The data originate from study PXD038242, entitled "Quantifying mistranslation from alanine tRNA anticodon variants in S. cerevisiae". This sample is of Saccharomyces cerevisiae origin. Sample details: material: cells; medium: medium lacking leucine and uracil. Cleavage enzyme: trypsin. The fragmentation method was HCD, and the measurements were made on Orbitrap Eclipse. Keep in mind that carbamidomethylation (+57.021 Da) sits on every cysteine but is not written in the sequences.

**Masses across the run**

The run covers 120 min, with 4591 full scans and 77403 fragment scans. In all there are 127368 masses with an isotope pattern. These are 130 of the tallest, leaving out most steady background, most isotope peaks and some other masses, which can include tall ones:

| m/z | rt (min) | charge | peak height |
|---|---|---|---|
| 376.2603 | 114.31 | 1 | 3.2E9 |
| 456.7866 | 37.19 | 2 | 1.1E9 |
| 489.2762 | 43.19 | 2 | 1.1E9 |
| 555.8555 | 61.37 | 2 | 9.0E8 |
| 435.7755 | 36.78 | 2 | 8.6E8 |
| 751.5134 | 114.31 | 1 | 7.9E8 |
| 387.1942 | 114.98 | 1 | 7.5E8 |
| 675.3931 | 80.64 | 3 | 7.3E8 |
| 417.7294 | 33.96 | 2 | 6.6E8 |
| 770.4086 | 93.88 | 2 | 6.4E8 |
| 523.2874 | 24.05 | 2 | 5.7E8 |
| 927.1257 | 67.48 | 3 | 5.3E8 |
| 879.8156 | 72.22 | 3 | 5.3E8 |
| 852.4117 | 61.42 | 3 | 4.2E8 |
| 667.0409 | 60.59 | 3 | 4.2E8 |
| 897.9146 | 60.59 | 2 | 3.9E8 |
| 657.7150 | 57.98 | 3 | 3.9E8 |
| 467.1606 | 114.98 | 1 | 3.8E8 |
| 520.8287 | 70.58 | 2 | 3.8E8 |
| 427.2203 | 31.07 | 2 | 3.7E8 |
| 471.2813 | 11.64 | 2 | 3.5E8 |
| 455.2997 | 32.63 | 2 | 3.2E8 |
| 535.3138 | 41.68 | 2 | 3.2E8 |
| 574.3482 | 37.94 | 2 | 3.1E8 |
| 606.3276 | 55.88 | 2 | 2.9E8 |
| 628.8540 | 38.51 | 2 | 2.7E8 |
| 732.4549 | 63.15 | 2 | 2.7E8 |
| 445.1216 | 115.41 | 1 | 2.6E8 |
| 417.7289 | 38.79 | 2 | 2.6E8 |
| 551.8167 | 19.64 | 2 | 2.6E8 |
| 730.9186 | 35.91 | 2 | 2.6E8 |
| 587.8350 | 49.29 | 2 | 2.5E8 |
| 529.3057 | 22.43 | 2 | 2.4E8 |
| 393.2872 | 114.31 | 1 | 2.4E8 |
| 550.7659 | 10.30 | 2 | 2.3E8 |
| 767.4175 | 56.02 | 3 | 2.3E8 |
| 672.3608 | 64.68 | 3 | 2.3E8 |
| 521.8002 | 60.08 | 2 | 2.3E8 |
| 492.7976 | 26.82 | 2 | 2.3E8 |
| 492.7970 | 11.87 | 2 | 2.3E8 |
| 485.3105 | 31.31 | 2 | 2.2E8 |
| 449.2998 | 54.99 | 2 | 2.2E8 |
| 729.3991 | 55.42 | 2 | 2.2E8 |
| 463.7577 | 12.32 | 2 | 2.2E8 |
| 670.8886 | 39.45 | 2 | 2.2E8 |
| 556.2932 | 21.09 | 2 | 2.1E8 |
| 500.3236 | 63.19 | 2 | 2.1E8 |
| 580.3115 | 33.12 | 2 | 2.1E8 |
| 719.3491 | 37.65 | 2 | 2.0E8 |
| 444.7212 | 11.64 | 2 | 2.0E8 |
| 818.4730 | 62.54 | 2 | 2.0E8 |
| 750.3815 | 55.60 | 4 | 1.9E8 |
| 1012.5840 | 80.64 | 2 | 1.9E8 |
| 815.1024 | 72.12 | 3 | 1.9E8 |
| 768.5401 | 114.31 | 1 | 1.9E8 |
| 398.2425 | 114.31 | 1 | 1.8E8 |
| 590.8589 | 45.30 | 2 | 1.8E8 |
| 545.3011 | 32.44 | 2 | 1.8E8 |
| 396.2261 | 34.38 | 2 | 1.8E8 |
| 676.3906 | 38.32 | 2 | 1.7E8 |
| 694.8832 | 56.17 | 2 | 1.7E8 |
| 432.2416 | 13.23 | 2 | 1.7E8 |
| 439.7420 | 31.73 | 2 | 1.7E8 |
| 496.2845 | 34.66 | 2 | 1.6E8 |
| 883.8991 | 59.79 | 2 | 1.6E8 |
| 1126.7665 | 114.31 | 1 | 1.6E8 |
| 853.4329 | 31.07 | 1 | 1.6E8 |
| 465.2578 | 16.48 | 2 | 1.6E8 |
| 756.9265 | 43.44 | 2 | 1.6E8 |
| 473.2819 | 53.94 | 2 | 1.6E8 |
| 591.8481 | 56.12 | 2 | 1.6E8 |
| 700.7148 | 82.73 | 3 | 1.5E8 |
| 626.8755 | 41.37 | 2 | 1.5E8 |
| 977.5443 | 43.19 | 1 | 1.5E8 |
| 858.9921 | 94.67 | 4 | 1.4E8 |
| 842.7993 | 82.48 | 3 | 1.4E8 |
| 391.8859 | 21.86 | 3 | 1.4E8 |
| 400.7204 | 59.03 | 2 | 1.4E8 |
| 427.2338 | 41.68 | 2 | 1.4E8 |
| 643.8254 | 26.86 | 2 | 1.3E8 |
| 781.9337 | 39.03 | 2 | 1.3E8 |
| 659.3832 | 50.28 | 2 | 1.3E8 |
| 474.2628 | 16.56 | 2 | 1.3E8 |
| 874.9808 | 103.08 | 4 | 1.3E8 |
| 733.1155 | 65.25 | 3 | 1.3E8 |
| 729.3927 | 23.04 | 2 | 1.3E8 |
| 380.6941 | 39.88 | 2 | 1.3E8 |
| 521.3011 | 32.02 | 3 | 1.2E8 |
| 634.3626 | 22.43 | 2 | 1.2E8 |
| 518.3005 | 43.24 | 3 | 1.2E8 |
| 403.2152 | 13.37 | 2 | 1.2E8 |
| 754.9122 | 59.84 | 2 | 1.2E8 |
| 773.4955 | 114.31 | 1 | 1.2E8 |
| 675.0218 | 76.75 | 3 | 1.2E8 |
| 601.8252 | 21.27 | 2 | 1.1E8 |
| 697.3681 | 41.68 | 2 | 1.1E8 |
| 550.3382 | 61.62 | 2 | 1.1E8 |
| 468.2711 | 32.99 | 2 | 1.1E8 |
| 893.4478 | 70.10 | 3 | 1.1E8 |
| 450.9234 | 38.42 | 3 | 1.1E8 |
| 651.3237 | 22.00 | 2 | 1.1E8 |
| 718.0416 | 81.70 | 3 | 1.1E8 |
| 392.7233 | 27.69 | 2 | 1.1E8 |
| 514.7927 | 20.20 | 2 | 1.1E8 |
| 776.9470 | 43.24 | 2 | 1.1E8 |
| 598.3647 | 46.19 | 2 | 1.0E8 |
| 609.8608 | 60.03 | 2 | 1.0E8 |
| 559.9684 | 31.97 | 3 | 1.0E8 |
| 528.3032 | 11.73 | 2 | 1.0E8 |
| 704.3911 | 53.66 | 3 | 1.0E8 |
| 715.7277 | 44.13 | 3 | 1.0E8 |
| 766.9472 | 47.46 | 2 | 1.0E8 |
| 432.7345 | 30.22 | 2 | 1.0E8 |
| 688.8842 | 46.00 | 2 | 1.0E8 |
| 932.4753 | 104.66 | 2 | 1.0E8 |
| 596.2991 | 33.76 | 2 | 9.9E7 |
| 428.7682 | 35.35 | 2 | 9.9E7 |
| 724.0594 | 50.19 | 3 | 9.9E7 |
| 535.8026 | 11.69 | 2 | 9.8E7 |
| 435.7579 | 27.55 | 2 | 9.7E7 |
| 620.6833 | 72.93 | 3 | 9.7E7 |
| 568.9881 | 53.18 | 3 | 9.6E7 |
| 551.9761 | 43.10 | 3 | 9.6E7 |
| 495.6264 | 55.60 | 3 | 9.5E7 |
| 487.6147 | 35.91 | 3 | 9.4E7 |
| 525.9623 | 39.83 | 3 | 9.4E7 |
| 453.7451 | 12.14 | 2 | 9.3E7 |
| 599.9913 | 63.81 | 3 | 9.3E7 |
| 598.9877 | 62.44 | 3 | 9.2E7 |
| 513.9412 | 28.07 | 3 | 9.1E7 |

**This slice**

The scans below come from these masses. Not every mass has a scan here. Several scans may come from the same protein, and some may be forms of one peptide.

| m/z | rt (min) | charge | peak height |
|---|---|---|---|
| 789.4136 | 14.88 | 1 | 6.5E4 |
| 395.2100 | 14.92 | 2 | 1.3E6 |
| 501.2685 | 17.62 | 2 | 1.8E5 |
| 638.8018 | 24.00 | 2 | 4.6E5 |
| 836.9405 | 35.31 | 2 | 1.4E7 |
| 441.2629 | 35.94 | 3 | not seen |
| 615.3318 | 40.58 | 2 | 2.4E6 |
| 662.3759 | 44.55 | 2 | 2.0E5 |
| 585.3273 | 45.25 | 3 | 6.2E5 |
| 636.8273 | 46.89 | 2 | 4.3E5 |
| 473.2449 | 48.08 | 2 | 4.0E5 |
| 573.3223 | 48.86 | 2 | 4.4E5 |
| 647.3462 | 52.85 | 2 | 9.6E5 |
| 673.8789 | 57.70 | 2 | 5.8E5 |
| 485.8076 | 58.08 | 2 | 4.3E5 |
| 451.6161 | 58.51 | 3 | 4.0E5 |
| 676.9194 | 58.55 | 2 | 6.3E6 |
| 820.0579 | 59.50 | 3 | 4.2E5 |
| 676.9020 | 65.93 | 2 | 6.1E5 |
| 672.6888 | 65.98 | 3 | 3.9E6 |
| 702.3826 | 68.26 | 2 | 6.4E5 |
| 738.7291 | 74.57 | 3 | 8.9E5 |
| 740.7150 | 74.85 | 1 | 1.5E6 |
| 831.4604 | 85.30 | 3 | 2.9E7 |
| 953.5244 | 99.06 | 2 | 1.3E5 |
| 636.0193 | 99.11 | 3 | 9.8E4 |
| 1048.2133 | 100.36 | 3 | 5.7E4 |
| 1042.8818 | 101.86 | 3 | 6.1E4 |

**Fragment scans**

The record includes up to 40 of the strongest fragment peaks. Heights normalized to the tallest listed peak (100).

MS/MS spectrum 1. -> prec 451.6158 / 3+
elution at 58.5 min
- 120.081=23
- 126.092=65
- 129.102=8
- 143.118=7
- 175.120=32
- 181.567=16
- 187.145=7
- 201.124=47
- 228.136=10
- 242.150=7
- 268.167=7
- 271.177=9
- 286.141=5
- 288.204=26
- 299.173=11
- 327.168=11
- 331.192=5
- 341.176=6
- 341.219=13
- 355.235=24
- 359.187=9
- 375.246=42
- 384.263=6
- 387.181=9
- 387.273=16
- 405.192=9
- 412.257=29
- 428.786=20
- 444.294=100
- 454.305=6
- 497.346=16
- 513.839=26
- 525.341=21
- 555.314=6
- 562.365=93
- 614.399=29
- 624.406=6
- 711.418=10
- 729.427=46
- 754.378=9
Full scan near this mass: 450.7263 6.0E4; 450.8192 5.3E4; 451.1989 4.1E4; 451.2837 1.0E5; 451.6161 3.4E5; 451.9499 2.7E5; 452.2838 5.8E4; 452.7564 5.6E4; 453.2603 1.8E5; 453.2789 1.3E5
Assignments:
y1 +R: 175.120
y2 +L: 288.204
y3 +V: 387.273
y4 +G: 444.294
y5 +K[+42.0106]: 614.399
y6 +D: 729.427
b3 +LAK[+42.0106]: 355.235
b4 +G: 412.257
b5 +L: 525.341
b6 +V: 624.406
y2-NH3: 271.177
y6-H2O: 711.418
a4: 384.263
a5: 497.346
int K[+42.0106]G: 228.136
int AK[+42.0106]: 242.150
int DK[+42.0106]: 286.141
int AK[+42.0106]G: 299.173
int K[+42.0106]GL: 341.219
K(ac)-NH3 immonium: 126.092
K(ac) immonium: 143.118
Peptide: LAK[+42.0106]GLVDK[+42.0106]GVLR - 0.85; else something unlisted - 0.15
Protein: Vacuolar protein sorting-associated protein 74 (VPS74, Q06385)

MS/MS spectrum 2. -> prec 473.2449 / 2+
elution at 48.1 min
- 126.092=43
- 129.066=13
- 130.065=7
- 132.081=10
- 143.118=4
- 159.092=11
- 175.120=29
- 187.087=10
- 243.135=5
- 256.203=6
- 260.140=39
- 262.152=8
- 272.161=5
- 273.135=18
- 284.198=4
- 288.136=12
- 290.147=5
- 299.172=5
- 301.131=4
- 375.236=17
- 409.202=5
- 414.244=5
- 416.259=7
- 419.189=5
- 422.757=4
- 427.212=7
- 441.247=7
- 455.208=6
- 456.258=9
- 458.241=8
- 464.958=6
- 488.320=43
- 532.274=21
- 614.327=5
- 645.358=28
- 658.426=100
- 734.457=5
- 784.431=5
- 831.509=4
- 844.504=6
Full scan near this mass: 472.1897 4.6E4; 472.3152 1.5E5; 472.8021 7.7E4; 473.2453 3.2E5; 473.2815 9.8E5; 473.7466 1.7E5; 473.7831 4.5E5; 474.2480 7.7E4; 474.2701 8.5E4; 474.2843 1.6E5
Assignments:
y1 +R: 175.120
y2 +D: 290.147
y3 +E: 419.189
y4 +L: 532.274
y5 +I: 645.358
b2 +NW: 301.131
a2: 273.135
W immonium: 159.092
Peptide: NWILEDR - 0.99
Protein: ATP-dependent rRNA helicase SPB4 (SPB4, P25808)

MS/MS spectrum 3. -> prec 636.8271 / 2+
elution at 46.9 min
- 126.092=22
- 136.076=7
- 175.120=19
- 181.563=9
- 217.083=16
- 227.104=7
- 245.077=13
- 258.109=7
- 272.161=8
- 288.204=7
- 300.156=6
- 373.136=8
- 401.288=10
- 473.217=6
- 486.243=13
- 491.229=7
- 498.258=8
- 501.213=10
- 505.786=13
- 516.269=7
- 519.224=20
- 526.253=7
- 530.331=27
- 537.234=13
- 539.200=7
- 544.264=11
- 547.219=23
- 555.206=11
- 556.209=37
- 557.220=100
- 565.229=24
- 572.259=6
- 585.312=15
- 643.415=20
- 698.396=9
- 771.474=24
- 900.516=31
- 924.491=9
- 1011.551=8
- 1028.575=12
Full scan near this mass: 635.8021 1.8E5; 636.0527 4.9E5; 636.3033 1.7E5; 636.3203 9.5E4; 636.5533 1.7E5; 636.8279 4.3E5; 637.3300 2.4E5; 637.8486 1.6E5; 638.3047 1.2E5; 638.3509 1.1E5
Assignments:
y1 +R: 175.120
y2 +I: 288.204
y3 +L: 401.288
y4 +E: 530.331
y5 +I: 643.415
y6 +Q: 771.474
y7 +E: 900.516
y8 +Q: 1028.575
b2 +DE: 245.077
b3 +Q: 373.136
y8-NH3: 1011.551
y8-H2O++: 505.786
a2: 217.083
Peptide: DEQEQIELIR - 0.99
Protein: Peptide-N(4)-(N-acetyl-beta-glucosaminyl)asparagine amidase (PNG1, Q02890)

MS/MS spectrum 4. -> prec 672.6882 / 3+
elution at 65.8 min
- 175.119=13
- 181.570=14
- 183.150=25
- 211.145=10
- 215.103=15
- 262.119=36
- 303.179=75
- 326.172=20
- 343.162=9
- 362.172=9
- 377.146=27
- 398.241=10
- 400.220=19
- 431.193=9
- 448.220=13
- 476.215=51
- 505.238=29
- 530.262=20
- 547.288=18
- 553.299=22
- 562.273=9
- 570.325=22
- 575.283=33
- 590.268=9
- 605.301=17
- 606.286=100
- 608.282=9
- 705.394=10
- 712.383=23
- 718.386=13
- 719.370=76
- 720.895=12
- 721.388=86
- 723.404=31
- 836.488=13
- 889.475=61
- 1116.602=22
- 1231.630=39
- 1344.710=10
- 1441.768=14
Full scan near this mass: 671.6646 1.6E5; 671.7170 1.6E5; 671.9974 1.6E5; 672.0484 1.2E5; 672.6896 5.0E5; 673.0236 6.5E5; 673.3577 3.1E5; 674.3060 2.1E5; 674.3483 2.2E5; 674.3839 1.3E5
Assignments: none made
Peptide: unknown

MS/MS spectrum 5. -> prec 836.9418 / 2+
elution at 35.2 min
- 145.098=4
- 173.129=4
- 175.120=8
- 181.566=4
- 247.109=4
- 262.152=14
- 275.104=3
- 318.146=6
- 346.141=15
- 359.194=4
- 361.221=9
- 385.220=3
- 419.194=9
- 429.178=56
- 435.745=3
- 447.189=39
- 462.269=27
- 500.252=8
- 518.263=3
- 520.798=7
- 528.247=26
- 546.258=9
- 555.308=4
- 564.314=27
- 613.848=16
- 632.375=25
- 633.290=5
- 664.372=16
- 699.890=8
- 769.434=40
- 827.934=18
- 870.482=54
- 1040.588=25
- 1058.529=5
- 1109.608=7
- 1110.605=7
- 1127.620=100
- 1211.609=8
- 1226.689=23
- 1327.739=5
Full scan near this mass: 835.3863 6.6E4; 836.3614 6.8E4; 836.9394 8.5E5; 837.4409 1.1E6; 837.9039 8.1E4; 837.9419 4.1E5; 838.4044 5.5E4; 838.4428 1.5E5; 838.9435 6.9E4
Assignments: none made
Peptide: unknown

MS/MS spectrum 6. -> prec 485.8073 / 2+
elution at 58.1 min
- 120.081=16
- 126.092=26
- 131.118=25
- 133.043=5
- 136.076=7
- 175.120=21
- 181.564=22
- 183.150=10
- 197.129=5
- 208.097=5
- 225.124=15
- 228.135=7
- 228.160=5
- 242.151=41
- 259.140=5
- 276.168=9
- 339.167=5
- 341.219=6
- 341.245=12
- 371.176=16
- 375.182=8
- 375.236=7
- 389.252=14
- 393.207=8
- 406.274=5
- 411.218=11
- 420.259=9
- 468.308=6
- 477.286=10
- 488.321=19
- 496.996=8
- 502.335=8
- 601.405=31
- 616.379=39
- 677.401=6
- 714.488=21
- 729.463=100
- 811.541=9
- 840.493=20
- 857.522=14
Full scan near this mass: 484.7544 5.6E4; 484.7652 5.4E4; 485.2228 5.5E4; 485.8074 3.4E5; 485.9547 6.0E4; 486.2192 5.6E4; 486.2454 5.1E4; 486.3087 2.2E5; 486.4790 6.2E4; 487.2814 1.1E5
Assignments:
y1 +R: 175.120
y2 +T: 276.168
y3 +L: 389.252
y4 +I: 502.335
y5 +N: 616.379
y6 +L: 729.463
y7 +Q: 857.522
b2 +LQ: 242.151
y2-NH3: 259.140
y7-NH3: 840.493
y7-H2O++: 420.259
b2-NH3: 225.124
int LN: 228.135
int LNI: 341.219
Peptide: LQLNILTR - 0.99
Protein: Peroxisomal biogenesis factor 3 (PEX3, P28795)

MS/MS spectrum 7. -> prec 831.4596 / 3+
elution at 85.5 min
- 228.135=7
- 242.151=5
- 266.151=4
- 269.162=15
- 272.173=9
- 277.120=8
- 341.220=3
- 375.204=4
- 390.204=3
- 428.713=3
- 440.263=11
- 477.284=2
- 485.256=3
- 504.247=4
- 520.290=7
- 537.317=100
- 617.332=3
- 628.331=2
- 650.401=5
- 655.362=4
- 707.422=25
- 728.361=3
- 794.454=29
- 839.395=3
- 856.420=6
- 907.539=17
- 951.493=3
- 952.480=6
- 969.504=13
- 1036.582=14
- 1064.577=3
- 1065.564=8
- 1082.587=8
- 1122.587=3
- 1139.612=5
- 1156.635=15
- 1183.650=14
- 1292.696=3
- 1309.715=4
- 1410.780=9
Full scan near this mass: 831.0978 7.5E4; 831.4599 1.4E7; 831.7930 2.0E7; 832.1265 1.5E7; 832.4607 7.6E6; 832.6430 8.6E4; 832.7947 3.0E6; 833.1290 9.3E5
Assignments: none made
Peptide: no confident match

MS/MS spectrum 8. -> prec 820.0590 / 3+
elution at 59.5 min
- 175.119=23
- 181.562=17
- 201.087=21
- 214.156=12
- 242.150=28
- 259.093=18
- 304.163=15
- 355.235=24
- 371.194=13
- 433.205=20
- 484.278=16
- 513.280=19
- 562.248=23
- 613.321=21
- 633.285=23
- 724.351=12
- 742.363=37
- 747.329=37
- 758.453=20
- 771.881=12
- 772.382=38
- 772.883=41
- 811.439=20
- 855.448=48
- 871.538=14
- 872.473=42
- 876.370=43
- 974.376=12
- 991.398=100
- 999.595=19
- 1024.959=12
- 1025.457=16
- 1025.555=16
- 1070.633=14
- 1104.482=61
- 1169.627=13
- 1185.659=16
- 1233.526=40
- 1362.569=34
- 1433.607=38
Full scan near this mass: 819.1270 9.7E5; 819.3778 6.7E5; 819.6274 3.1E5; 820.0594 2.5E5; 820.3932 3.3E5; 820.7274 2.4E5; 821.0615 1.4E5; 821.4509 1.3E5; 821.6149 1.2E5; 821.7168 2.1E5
Assignments:
y1 +R: 175.119
y2 +E: 304.163
y3 +E: 433.205
y4 +E: 562.248
y5 +A: 633.285
y6 +N: 747.329
y7 +E: 876.370
y8 +D: 991.398
y9 +L: 1104.482
y10 +E: 1233.526
y11 +E: 1362.569
y12 +A: 1433.607
b2 +K[+42.0106]A: 242.150
b3 +I: 355.235
b4 +E: 484.278
b5 +E: 613.321
b6 +E: 742.363
b7 +L: 855.448
b8 +K[+42.0106]: 1025.555
b8++: 513.280
y8-NH3: 974.376
b6-H2O: 724.351
a2: 214.156
int AE: 201.087
int EE: 259.093
int K[+42.0106]AE: 371.194
Peptide: K[+42.0106]AIEEELK[+42.0106]AEELDENAEEER - 0.85; else [+42.0106]-KAIEEELK[+42.0106]AEELDENAEEER - 0.05
Protein: ATP-dependent rRNA helicase SPB4 (SPB4, P25808)

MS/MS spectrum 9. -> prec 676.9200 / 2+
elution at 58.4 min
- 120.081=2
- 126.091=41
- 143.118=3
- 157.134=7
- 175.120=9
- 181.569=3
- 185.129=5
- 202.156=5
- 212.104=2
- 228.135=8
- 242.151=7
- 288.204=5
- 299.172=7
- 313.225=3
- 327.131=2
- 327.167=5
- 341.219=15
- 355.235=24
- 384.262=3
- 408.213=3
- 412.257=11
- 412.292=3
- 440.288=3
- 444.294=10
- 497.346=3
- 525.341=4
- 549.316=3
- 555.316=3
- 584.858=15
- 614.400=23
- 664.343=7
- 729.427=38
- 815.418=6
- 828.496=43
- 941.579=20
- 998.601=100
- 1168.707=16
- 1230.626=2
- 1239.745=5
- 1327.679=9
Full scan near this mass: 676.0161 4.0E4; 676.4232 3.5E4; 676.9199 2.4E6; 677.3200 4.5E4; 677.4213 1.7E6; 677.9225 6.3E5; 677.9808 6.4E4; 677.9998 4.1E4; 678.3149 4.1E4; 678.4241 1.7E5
Same neutral mass as scan 1, at another charge and at about the same time. Recurring here: scan 1's b3, b4, b5, y1, y2, y4, y5 and y6.
Assignments:
y1 +R: 175.120
y2 +L: 288.204
y4 +GV: 444.294
y5 +K[+42.0106]: 614.400
y6 +D: 729.427
y7 +V: 828.496
y8 +L: 941.579
y9 +G: 998.601
y10 +K[+42.0106]: 1168.707
y10++: 584.858
y11 +A: 1239.745
b2 +LA: 185.129
b3 +K[+42.0106]: 355.235
b4 +G: 412.257
b5 +L: 525.341
a2: 157.134
a4: 384.262
a5: 497.346
int K[+42.0106]G: 228.135
int AK[+42.0106]: 242.151
int AK[+42.0106]G: 299.172
int K[+42.0106]GL: 341.219
int K[+42.0106]GLV: 440.288
K(ac)-NH3 immonium: 126.091
K(ac) immonium: 143.118
Peptide: LAK[+42.0106]GLVDK[+42.0106]GVLR - 0.90
Protein: Vacuolar protein sorting-associated protein 74 (VPS74, Q06385)

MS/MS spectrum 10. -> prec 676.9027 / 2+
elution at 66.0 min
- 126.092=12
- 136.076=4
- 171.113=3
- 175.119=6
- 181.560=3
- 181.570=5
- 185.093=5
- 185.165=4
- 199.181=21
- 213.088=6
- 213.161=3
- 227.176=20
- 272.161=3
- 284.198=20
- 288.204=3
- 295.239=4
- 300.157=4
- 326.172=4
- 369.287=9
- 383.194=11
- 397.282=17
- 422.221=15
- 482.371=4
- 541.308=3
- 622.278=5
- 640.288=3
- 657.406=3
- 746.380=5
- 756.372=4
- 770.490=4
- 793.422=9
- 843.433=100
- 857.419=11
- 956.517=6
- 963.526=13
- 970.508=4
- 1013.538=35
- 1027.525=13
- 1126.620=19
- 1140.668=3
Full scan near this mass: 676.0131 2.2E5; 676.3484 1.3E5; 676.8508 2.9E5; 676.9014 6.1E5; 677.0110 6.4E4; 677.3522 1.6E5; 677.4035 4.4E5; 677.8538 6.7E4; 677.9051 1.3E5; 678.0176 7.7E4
Assignments:
y1 +R: 175.119
y2 +L: 288.204
y6: 746.380
y7 +P: 843.433
y7++: 422.221
y8 +L: 956.517
y9 +G: 1013.538
y10 +I: 1126.620
b2 +LL: 227.176
b4 +IG: 397.282
a2: 199.181
a4: 369.287
int IG: 171.113
int PS: 185.093
int LIG: 284.198
Peptide: LLIGLPSQNELR - 0.99
Protein: Inositol-3-phosphate synthase (INO1, P11986)

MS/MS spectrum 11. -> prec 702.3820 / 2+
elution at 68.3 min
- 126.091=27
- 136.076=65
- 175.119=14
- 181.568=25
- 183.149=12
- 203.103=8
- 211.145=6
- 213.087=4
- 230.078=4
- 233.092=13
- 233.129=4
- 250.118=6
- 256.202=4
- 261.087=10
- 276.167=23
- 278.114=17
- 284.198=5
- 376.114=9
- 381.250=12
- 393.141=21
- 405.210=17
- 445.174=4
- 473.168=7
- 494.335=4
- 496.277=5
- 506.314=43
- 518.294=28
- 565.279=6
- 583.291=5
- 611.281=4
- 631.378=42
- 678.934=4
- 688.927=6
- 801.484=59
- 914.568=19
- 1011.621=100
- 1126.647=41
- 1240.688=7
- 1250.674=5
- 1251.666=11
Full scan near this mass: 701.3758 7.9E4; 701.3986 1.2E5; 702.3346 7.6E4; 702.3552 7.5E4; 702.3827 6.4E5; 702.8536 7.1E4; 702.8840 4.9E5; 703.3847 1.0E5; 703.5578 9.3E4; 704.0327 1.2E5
Assignments:
y1 +R: 175.119
y2 +T: 276.167
y3 +E: 405.210
y4 +L: 518.294
y5 +L: 631.378
y6 +K[+42.0106]: 801.484
y7 +I: 914.568
y8 +P: 1011.621
y8++: 506.314
y9 +D: 1126.647
y10 +N: 1240.688
b2 +YN: 278.114
b3 +D: 393.141
b2-NH3: 261.087
b3-NH3: 376.114
b4-NH3: 473.168
a2: 250.118
int PI-CO: 183.149
int PI: 211.145
int DP: 213.087
int ND: 230.078
int IK[+42.0106]-CO: 256.202
int IK[+42.0106]: 284.198
int PIK[+42.0106]: 381.250
int PIK[+42.0106]L: 494.335
int DPIK[+42.0106]: 496.277
K(ac)-NH3 immonium: 126.091
Y immonium: 136.076
Peptide: YNDPIK[+42.0106]LLETR - 0.99
Protein: Peptide-N(4)-(N-acetyl-beta-glucosaminyl)asparagine amidase (PNG1, Q02890)

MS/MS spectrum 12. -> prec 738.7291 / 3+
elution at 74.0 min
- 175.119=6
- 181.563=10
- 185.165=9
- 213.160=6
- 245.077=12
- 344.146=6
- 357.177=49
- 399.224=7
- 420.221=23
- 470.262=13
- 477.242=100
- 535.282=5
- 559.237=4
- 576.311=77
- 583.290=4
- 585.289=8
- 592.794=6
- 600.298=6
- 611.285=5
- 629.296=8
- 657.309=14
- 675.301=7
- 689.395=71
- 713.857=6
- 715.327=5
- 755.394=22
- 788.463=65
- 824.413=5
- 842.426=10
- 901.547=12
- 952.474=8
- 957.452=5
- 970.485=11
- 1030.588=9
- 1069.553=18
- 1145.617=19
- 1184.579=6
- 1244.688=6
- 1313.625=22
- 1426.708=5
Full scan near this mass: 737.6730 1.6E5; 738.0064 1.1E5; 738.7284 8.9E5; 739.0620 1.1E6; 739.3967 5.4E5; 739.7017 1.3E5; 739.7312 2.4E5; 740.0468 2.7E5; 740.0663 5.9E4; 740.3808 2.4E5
Assignments: none made
Peptide: none found

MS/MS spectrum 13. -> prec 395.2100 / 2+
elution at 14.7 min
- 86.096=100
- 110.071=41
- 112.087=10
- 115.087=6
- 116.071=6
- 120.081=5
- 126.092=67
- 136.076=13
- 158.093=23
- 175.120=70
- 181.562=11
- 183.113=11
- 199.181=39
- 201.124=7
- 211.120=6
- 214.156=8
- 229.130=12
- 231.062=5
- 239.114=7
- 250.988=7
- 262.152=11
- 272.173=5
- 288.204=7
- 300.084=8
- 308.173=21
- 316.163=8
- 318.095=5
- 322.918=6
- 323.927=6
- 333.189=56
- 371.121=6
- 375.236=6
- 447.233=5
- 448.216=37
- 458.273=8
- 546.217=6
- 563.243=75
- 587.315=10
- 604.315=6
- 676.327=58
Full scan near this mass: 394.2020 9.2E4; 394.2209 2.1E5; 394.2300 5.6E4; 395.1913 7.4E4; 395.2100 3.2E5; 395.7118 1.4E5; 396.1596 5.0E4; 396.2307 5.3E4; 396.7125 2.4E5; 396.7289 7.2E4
Assignments:
y1 +R: 175.120
y3 +SA: 333.189
y4 +D: 448.216
y5 +D: 563.243
y6 +L: 676.327
y1-NH3: 158.093
y2-NH3: 229.130
y3-NH3: 316.163
y5-NH3: 546.217
a2: 199.181
int DD: 231.062
int DDS-H2O: 300.084
int DDS: 318.095
L/I immonium: 86.096
R-NH3 immonium: 112.087
Peptide: ILDDSAR - 0.99
Protein: Vacuolar protein sorting-associated protein 74 (VPS74, Q06385)

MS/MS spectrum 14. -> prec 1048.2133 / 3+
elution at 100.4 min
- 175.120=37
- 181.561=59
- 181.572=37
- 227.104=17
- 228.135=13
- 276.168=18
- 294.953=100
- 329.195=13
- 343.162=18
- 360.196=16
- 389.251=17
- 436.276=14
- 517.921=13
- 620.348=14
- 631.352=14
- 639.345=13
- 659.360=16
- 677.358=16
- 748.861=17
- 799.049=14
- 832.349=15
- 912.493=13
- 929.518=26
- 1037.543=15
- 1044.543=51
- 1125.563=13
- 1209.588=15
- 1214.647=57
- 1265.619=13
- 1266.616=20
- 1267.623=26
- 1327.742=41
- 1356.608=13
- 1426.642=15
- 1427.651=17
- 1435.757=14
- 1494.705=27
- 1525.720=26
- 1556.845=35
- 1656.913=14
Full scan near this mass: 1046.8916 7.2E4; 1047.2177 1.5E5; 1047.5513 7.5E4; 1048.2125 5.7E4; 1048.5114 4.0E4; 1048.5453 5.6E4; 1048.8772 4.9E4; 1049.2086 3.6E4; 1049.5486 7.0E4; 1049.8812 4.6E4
Assignments:
y1 +R: 175.120
y2 +T: 276.168
y3 +L: 389.251
y5 +NQ: 631.352
y7 +QK[+42.0106]: 929.518
y8 +D: 1044.543
y9 +K[+42.0106]: 1214.647
y10 +L: 1327.742
y12 +TQ: 1556.845
b3 +M[+15.9949]VL: 360.196
b7: 832.349
y7-NH3: 912.493
b12-H2O: 1356.608
int NDL: 343.162
Peptide: M[+15.9949]VLNENDLNLDSIVTQLK[+42.0106]DQK[+42.0106]NQLTR - 0.40; else something unlisted - 0.60
Protein: Peroxisomal biogenesis factor 3 (PEX3, P28795), if the peptide is right

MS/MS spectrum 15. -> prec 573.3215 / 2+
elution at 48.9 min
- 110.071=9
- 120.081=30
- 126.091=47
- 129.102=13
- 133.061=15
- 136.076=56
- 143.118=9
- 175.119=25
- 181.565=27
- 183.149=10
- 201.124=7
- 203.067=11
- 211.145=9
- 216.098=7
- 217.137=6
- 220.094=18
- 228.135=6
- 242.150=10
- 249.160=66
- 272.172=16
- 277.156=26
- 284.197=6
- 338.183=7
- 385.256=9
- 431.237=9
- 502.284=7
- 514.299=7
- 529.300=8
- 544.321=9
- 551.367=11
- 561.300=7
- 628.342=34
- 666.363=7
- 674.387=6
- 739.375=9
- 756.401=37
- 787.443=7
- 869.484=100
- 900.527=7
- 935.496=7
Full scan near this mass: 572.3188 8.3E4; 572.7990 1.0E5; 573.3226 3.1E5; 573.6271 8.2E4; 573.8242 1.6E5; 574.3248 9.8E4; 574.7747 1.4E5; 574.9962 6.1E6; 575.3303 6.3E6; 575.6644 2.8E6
Assignments:
y1 +R: 175.119
y2 +P: 272.172
y3 +L: 385.256
y4 +E: 514.299
y5 +N: 628.342
y6 +Q: 756.401
y7 +L: 869.484
b2 +YI: 277.156
y6-NH3: 739.375
a2: 249.160
int LP-CO: 183.149
int LP: 211.145
int LQ: 242.150
Y immonium: 136.076
Peptide: YILQNELPR - 0.99
Protein: Peptide-N(4)-(N-acetyl-beta-glucosaminyl)asparagine amidase (PNG1, Q02890)

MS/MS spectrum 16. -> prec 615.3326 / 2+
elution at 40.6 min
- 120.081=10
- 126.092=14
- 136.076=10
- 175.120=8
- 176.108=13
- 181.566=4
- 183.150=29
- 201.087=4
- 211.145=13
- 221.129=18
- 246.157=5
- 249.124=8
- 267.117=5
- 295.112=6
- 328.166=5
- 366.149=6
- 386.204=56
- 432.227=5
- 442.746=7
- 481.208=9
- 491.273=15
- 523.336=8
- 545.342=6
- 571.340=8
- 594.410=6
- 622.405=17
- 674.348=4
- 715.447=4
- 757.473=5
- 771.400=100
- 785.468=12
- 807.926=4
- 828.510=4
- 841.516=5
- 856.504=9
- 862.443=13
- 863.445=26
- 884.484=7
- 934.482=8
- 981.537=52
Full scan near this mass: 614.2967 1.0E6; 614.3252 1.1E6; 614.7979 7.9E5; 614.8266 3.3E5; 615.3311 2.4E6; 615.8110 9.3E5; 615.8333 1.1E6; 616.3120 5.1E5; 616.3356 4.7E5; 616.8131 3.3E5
Assignments:
y1 +R: 175.120
y2 +A: 246.157
y5 +K[+42.0106]EE: 674.348
y6 +P: 771.400
y6++: 386.204
y7 +L: 884.484
y7++: 442.746
y8 +P: 981.537
y8++: 491.273
b2 +FT: 249.124
b3-H2O: 328.166
a2: 221.129
int PL-CO: 183.150
int EA: 201.087
int PL: 211.145
F immonium: 120.081
K(ac)-NH3 immonium: 126.092
Peptide: FTPLPK[+42.0106]EEAR - 0.99
Protein: tRNA (adenine(58)-N(1))-methyltransferase non-catalytic subunit TRM6 (GCD10, P41814)

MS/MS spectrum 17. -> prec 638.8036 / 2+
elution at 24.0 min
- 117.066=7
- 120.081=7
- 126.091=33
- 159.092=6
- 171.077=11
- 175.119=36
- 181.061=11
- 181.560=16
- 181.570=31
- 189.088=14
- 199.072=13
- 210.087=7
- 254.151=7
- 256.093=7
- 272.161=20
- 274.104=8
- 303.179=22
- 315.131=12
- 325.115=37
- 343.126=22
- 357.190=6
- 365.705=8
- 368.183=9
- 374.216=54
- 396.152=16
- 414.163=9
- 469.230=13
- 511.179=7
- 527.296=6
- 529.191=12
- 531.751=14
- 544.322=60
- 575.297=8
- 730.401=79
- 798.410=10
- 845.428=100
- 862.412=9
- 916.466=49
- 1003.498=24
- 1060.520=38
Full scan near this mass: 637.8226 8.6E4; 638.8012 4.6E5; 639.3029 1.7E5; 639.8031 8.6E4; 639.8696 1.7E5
Assignments:
y1 +R: 175.119
y2 +Q: 303.179
y3 +A: 374.216
y4 +K[+42.0106]: 544.322
y5 +W: 730.401
y5++: 365.705
y6 +D: 845.428
y7 +A: 916.466
y8 +S: 1003.498
y9 +G: 1060.520
b3 +ESG: 274.104
y3-NH3: 357.190
y4-NH3: 527.296
b2-H2O: 199.072
b3-H2O: 256.093
b4-H2O: 343.126
b5-H2O: 414.163
b6-H2O: 529.191
a2: 189.088
K(ac)-NH3 immonium: 126.091
W immonium: 159.092
Peptide: ESGSADWK[+42.0106]AQR - 0.99
Protein: Peptide-N(4)-(N-acetyl-beta-glucosaminyl)asparagine amidase (PNG1, Q02890)

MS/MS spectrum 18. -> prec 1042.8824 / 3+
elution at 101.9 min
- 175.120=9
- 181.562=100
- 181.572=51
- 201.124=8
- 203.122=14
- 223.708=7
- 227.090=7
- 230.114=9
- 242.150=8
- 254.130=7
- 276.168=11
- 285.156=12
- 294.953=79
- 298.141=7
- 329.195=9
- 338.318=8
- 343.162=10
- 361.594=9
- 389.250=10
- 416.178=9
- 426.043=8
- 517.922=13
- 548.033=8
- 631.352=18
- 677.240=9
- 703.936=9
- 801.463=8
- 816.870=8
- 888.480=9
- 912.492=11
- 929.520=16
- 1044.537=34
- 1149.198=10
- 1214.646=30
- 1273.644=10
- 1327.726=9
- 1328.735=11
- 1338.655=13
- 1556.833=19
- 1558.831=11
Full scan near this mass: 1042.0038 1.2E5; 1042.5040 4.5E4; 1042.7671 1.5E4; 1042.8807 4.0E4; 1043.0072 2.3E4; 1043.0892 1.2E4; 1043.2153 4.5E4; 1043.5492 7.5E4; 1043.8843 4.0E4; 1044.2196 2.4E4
Assignments:
y1 +R: 175.120
y2 +T: 276.168
y3 +L: 389.250
y5 +NQ: 631.352
y6 +K[+42.0106]: 801.463
y7 +Q: 929.520
y8 +D: 1044.537
y9 +K[+42.0106]: 1214.646
y10 +L: 1327.726
y12 +TQ: 1556.833
y7-NH3: 912.492
a2: 203.122
int NDL: 343.162
y10 13C: 1328.735
Peptide: MVLNENDLNLDSIVTQLK[+42.0106]DQK[+42.0106]NQLTR - 0.40; else something unlisted - 0.60
Protein: Peroxisomal biogenesis factor 3 (PEX3, P28795), if the peptide is right

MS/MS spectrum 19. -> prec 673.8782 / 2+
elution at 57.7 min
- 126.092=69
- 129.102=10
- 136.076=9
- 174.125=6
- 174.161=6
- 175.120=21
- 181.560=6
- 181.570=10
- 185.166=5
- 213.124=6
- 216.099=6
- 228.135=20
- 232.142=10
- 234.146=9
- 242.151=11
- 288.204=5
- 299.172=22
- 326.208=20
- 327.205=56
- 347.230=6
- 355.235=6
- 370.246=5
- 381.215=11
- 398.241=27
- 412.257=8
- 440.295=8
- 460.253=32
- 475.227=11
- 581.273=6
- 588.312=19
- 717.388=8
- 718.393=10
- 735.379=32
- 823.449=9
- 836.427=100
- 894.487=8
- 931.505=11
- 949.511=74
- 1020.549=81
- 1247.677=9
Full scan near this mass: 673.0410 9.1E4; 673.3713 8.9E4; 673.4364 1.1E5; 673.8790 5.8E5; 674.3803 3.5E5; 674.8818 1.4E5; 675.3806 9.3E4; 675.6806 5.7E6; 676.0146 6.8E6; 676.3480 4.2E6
Assignments:
y1 +R: 175.120
y2 +G: 232.142
y4 +NE: 475.227
y5 +L: 588.312
y6 +F: 735.379
y7 +T: 836.427
y8 +I: 949.511
y9 +A: 1020.549
y11 +GK[+42.0106]: 1247.677
b3 +VGK[+42.0106]: 327.205
b4 +A: 398.241
y8-H2O: 931.505
b4-NH3: 381.215
a2: 129.102
a4: 370.246
int GK[+42.0106]: 228.135
int K[+42.0106]A: 242.151
int GK[+42.0106]A: 299.172
int K[+42.0106]AI: 355.235
int GK[+42.0106]AI: 412.257
K(ac)-NH3 immonium: 126.092
Peptide: VGK[+42.0106]AITFLNEGR - 0.98
Protein: ATP-dependent rRNA helicase SPB4 (SPB4, P25808)

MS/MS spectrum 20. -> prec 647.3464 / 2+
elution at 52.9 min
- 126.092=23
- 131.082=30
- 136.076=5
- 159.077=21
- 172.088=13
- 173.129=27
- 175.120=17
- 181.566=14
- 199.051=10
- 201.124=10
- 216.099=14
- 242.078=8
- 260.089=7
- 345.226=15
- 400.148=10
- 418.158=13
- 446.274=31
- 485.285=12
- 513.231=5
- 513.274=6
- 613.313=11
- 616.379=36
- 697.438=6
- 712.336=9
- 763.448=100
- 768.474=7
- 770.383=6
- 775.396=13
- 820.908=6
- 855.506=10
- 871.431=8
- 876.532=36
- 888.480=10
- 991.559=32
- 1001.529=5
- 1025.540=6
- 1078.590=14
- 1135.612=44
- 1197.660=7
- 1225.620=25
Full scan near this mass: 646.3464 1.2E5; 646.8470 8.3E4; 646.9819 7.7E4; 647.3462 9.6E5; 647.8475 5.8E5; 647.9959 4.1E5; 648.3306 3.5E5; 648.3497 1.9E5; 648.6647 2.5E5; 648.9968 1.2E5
Assignments:
y1 +R: 175.120
y3 +GL: 345.226
y4 +T: 446.274
y5 +K[+42.0106]: 616.379
y6 +F: 763.448
y7 +I: 876.532
y8 +D: 991.559
y9 +S: 1078.590
y10 +G: 1135.612
b2 +SA: 159.077
b3 +G: 216.099
b5 +SD: 418.158
b5-H2O: 400.148
b6-H2O: 513.231
a2: 131.082
int GSD-H2O: 242.078
int GSD: 260.089
K(ac)-NH3 immonium: 126.092
Peptide: SAGSDIFK[+42.0106]TGLR - 0.99
Protein: ATP-dependent rRNA helicase SPB4 (SPB4, P25808)

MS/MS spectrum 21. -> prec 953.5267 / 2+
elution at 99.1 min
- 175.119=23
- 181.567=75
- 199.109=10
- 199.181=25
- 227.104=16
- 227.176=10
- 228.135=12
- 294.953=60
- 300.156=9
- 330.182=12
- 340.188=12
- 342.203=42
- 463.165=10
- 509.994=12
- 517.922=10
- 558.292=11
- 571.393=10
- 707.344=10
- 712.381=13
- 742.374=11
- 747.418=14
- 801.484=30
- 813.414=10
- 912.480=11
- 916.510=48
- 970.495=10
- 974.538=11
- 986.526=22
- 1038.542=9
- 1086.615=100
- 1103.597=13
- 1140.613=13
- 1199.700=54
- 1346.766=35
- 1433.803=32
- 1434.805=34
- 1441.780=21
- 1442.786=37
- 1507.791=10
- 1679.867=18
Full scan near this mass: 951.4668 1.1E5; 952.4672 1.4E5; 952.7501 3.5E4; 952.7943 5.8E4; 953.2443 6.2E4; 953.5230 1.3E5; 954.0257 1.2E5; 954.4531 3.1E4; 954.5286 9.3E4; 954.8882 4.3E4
Assignments:
y1 +R: 175.119
y4 +K[+42.0106]IL: 571.393
y6 +TE: 801.484
y7 +D: 916.510
y8 +K[+42.0106]: 1086.615
y9 +I: 1199.700
y10 +F: 1346.766
y11 +S: 1433.803
y13 +DM: 1679.867
b2 +LL: 227.176
b3 +D: 342.203
b6 +MSF: 707.344
a2: 199.181
int EK[+42.0106]: 300.156
y11 13C: 1434.805
Peptide: LLDMSFIK[+42.0106]DTEK[+42.0106]ILR - 0.90
Protein: ATP-dependent rRNA helicase SPB4 (SPB4, P25808)

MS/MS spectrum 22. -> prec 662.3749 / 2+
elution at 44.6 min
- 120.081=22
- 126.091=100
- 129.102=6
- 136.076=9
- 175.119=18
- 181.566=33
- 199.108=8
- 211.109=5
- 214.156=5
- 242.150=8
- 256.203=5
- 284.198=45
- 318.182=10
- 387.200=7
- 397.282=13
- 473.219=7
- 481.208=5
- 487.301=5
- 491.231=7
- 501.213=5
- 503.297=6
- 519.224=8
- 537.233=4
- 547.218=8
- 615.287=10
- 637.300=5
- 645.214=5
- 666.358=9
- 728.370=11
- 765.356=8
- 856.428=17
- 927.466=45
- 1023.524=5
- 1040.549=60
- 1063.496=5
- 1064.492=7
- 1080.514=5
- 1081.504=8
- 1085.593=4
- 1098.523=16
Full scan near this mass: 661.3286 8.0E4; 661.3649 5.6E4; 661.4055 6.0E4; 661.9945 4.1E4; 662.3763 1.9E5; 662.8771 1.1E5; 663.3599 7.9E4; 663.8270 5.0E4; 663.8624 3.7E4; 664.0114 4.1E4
Assignments: none made
Peptide: no reliable match

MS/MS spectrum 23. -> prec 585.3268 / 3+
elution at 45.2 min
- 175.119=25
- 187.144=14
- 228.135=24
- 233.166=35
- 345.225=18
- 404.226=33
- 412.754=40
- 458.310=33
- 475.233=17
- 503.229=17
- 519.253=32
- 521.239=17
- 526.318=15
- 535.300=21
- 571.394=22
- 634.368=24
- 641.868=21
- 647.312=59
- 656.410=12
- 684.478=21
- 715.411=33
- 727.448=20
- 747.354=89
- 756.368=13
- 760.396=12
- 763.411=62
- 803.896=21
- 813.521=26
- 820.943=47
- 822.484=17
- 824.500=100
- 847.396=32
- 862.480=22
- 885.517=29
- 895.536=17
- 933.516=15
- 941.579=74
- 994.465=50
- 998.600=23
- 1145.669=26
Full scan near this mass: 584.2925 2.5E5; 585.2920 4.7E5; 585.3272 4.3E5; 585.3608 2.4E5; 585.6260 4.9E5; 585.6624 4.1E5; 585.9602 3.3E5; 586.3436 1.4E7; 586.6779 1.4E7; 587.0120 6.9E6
Assignments:
y1 +R: 175.119
y2 +K[+42.0106]: 345.225
y3 +I: 458.310
y5 +EQ: 715.411
y6 +K[+42.0106]: 885.517
y7 +I: 998.600
y8 +F: 1145.669
y9++ +H: 641.868
y12++ +TEQ: 820.943
b6: 756.368
a2: 187.144
Peptide: ITEQHFIK[+42.0106]EQIK[+42.0106]R - 0.90
Protein: Peroxisomal biogenesis factor 3 (PEX3, P28795)

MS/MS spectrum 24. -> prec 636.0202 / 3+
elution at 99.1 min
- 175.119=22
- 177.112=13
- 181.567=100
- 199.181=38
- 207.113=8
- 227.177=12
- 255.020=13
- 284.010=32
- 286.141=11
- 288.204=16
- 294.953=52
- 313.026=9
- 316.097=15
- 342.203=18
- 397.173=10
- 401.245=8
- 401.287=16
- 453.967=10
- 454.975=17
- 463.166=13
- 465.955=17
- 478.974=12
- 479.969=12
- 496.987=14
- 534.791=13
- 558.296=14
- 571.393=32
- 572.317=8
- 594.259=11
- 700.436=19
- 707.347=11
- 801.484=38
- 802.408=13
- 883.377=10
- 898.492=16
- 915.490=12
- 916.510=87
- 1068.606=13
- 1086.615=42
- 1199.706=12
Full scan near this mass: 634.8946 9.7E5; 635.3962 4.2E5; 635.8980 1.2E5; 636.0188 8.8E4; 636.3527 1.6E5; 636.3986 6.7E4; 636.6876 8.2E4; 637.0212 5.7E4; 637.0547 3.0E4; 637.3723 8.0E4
Same neutral mass as scan 21, in a different charge state and at about the same time. Shared peaks include scan 21's b3, b6, y1, y4, y6, y7, y8 and y9.
Assignments:
y1 +R: 175.119
y2 +L: 288.204
y3 +I: 401.287
y4 +K[+42.0106]: 571.393
y5 +E: 700.436
y6 +T: 801.484
y6++: 401.245
y7 +D: 916.510
y8 +K[+42.0106]: 1086.615
y9 +I: 1199.706
b2 +LL: 227.177
b3 +D: 342.203
b6 +MSF: 707.347
y7-H2O: 898.492
y8-H2O: 1068.606
a2: 199.181
int K[+42.0106]D: 286.141
Peptide: LLDMSFIK[+42.0106]DTEK[+42.0106]ILR - 0.90
Protein: ATP-dependent rRNA helicase SPB4 (SPB4, P25808)

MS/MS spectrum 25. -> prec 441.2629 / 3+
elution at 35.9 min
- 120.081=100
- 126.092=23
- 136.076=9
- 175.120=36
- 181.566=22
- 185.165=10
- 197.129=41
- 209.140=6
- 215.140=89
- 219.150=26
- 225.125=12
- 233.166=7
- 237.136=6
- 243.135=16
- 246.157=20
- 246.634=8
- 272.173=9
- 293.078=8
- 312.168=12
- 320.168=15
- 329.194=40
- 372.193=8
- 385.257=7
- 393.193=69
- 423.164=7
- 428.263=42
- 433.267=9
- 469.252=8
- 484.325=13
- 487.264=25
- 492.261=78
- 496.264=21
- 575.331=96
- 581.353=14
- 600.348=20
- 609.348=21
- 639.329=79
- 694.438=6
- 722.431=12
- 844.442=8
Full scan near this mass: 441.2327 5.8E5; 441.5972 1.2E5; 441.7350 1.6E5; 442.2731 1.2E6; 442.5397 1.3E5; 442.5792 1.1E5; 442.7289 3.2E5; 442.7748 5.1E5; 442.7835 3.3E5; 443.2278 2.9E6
Assignments:
y1 +R: 175.120
y3 +PG: 329.194
y5 +GT: 487.264
y6 +I: 600.348
b4: 496.264
b5 +I: 609.348
b6 +L: 722.431
y3-NH3: 312.168
y5-H2O: 469.252
a5: 581.353
a6: 694.438
Peptide: NRPQILIGTPGR - 0.99
Protein: ATP-dependent rRNA helicase SPB4 (SPB4, P25808)

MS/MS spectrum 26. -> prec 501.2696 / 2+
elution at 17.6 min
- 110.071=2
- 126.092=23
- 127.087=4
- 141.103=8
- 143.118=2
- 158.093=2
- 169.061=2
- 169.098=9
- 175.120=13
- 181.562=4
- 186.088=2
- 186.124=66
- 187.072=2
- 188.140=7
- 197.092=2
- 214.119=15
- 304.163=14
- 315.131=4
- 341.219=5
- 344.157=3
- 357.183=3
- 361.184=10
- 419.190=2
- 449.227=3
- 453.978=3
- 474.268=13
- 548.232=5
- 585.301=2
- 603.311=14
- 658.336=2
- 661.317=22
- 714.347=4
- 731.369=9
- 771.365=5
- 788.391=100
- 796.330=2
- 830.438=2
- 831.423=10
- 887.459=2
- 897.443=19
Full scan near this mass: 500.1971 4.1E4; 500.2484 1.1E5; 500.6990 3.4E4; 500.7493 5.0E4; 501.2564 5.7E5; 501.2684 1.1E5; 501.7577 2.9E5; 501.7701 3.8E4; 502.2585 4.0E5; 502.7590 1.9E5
Assignments:
y1 +R: 175.120
y2 +E: 304.163
y3 +D: 419.190
y4 +E: 548.232
y5 +L: 661.317
y6 +K[+42.0106]: 831.423
b2 +K[+42.0106]K[+42.0106]: 341.219
y1-NH3: 158.093
a1: 143.118
K(ac)-NH3 immonium: 126.092
Peptide: K[+42.0106]K[+42.0106]LEDER - 0.90
Protein: Branchpoint-bridging protein (MSL5, Q12186)

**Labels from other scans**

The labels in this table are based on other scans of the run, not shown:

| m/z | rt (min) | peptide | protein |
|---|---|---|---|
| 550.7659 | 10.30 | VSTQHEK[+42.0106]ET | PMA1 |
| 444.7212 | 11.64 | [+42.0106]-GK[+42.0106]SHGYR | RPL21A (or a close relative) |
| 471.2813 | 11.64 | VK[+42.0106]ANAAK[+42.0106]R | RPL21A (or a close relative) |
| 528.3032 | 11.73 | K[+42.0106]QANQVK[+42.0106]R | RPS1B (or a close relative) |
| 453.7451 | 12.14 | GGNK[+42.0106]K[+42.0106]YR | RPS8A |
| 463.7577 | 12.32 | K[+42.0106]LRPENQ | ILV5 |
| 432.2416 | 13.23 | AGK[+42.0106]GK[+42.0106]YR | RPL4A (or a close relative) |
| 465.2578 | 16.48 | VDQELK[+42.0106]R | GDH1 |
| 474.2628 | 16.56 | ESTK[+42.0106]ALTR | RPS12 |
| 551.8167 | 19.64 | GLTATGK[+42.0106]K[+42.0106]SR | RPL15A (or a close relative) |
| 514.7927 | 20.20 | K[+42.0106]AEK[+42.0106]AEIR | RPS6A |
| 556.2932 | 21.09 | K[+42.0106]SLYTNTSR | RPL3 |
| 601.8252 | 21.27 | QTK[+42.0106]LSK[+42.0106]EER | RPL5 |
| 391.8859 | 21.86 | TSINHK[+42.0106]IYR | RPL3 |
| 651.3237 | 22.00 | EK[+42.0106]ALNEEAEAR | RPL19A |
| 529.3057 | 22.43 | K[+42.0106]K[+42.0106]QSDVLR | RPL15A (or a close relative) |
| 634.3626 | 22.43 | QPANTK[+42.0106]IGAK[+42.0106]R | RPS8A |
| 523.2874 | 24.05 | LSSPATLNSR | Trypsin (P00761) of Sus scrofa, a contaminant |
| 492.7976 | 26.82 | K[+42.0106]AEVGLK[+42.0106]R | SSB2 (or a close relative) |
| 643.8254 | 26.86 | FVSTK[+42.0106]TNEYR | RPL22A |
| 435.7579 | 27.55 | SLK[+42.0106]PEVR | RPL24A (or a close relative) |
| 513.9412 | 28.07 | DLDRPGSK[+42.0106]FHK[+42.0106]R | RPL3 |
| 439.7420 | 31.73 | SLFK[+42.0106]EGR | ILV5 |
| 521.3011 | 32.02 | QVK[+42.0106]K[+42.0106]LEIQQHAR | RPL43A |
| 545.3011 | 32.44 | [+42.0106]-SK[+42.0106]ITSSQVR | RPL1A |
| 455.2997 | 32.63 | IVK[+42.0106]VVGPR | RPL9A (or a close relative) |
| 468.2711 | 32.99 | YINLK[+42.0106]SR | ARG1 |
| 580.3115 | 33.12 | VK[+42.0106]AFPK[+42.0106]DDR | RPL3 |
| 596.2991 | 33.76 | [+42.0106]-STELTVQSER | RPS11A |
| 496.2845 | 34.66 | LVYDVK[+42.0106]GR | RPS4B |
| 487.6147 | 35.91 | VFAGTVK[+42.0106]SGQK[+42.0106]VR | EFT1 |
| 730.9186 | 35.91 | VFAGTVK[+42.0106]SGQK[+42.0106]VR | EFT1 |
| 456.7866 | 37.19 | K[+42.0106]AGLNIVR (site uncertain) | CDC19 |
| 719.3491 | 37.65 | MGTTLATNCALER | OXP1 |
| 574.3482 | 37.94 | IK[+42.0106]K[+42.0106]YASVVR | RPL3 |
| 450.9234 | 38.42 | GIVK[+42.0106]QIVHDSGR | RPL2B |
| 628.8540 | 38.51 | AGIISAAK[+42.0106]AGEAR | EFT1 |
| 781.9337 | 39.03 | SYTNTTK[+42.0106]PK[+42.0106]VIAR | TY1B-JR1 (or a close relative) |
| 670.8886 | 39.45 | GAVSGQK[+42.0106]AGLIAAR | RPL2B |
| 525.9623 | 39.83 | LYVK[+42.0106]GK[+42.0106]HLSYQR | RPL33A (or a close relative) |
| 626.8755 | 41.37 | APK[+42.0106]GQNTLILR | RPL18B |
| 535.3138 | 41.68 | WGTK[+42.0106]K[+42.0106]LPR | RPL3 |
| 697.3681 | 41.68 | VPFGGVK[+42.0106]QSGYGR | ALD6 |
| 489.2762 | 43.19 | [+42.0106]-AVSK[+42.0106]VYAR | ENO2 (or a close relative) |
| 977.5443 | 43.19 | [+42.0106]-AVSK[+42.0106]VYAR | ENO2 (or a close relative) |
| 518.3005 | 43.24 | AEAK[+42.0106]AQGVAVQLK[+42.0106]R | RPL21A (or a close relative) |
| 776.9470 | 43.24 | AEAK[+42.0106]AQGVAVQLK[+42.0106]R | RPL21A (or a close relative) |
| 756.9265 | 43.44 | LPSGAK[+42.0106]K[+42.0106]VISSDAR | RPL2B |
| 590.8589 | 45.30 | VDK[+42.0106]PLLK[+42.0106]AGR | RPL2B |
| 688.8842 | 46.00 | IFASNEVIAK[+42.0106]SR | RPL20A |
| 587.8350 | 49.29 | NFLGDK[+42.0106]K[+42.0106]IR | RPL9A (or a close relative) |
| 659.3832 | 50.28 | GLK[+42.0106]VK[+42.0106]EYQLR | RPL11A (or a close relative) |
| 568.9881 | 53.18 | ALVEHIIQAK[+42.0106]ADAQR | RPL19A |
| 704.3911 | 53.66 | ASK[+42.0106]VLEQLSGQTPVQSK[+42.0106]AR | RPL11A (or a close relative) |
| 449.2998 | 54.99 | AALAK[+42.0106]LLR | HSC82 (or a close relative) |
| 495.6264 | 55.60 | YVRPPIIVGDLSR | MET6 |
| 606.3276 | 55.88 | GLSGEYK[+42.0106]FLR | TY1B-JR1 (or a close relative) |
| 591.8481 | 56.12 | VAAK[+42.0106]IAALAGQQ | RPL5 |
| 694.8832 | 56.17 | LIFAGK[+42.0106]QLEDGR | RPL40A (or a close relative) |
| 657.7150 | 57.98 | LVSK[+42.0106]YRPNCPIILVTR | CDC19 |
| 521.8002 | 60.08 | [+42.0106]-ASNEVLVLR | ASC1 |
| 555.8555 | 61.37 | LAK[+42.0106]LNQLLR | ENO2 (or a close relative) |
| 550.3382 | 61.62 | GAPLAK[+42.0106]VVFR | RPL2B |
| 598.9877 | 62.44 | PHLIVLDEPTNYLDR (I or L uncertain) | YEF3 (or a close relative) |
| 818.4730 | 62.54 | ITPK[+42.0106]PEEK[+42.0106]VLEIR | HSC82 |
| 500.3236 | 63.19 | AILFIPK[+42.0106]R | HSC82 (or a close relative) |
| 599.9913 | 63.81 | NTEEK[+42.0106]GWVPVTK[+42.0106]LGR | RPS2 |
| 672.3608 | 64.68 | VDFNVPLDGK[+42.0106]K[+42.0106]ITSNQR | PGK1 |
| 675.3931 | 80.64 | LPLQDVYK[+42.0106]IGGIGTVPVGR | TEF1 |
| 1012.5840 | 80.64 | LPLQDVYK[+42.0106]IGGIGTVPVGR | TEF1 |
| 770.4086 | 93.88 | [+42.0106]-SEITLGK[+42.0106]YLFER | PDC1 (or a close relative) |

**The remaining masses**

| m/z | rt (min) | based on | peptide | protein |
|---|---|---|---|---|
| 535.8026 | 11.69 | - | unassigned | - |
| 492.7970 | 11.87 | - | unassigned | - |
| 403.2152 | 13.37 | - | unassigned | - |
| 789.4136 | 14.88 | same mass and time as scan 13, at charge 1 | ILDDSAR | VPS74 |
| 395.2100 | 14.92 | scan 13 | ILDDSAR | VPS74 |
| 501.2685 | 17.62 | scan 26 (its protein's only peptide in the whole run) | K[+42.0106]K[+42.0106]LEDER | MSL5 (rests on one peptide) |
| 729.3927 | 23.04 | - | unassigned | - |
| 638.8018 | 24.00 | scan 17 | ESGSADWK[+42.0106]AQR | PNG1 |
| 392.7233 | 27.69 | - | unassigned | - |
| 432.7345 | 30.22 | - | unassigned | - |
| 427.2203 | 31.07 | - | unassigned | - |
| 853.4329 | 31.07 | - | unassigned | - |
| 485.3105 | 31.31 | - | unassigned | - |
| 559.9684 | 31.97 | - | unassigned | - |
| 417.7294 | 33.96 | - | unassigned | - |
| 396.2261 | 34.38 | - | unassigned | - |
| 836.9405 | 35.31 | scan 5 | unassigned | - |
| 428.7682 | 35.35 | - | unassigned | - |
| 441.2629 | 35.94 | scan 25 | NRPQILIGTPGR | SPB4 |
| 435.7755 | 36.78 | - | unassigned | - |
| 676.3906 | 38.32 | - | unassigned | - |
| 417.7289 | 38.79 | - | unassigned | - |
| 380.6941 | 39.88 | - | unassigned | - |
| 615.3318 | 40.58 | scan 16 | FTPLPK[+42.0106]EEAR | GCD10 |
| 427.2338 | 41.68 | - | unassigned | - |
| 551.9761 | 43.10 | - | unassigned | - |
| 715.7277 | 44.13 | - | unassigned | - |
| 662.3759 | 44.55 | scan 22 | unassigned | - |
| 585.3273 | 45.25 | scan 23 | ITEQHFIK[+42.0106]EQIK[+42.0106]R | PEX3 |
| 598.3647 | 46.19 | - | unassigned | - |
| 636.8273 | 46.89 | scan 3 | DEQEQIELIR | PNG1 |
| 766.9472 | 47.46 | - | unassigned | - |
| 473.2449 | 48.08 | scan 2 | NWILEDR | SPB4 |
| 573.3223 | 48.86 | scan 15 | YILQNELPR | PNG1 |
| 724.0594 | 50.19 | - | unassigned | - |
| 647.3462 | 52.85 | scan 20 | SAGSDIFK[+42.0106]TGLR | SPB4 |
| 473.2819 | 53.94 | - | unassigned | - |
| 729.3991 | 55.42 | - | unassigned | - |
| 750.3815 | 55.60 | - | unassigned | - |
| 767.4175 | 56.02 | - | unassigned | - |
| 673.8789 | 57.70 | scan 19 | VGK[+42.0106]AITFLNEGR | SPB4 |
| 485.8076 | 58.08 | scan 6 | LQLNILTR | PEX3 |
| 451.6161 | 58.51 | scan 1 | LAK[+42.0106]GLVDK[+42.0106]GVLR | VPS74 |
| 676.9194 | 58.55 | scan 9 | LAK[+42.0106]GLVDK[+42.0106]GVLR | VPS74 |
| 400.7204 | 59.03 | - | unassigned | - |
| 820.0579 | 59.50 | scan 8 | K[+42.0106]AIEEELK[+42.0106]AEELDENAEEER (site uncertain) | SPB4 |
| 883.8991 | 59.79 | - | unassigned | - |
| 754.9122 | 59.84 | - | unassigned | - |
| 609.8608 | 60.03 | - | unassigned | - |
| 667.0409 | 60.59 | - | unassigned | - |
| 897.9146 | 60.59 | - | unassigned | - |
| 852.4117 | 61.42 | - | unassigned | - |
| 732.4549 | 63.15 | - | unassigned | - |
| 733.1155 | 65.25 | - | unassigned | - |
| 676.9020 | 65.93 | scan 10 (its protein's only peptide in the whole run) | LLIGLPSQNELR | INO1 (rests on one peptide) |
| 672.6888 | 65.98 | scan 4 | unassigned | - |
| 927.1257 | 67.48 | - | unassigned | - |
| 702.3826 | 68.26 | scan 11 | YNDPIK[+42.0106]LLETR | PNG1 |
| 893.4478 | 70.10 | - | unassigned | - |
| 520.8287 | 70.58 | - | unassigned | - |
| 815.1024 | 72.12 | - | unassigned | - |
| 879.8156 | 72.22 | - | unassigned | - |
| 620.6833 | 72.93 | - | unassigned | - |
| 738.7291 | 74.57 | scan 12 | unassigned | - |
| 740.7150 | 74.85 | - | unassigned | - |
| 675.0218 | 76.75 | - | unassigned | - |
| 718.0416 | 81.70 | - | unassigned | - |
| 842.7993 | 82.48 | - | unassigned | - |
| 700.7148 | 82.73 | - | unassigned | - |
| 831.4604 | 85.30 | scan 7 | unassigned | - |
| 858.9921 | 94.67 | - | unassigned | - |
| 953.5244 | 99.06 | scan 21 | LLDMSFIK[+42.0106]DTEK[+42.0106]ILR | SPB4 |
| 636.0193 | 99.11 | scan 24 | LLDMSFIK[+42.0106]DTEK[+42.0106]ILR | SPB4 |
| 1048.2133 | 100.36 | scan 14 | M[+15.9949]VLNENDLNLDSIVTQLK[+42.0106]DQK[+42.0106]NQLTR (only a guess) | PEX3, if the peptide is right |
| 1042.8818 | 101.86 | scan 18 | MVLNENDLNLDSIVTQLK[+42.0106]DQK[+42.0106]NQLTR (only a guess) | PEX3, if the peptide is right |
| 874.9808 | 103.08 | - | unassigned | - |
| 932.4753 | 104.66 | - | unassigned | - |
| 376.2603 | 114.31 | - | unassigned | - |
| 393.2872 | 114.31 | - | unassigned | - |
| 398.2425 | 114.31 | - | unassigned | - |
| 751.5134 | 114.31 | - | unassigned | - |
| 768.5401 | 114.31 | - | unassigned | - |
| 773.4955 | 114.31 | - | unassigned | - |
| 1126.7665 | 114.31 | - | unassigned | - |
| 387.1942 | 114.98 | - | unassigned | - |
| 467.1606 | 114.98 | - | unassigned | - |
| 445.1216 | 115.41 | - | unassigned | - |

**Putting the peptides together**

- Scans 1, 9 and 13: 2 peptides of Vacuolar protein sorting-associated protein 74 (VPS74, Q06385). These scans cover residues 112-118 and 184-195 of its 345 residues.
- Scans 2, 8, 19, 20, 21, 24 and 25: 6 peptides of ATP-dependent rRNA helicase SPB4 (SPB4, P25808). These scans cover residues 140-151, 177-191, 208-219, 367-378, 413-419 and 558-577 of its 606 residues.
- Scans 3, 11, 15 and 17: 4 peptides of Peptide-N(4)-(N-acetyl-beta-glucosaminyl)asparagine amidase (PNG1, Q02890). These scans cover residues 177-187, 273-281, 316-325 and 348-358 of its 363 residues.
- Scans 6 and 23: 2 peptides of Peroxisomal biogenesis factor 3 (PEX3, P28795). These scans cover residues 50-62 and 155-162 of its 441 residues. Scans 14 and 18 may belong here too.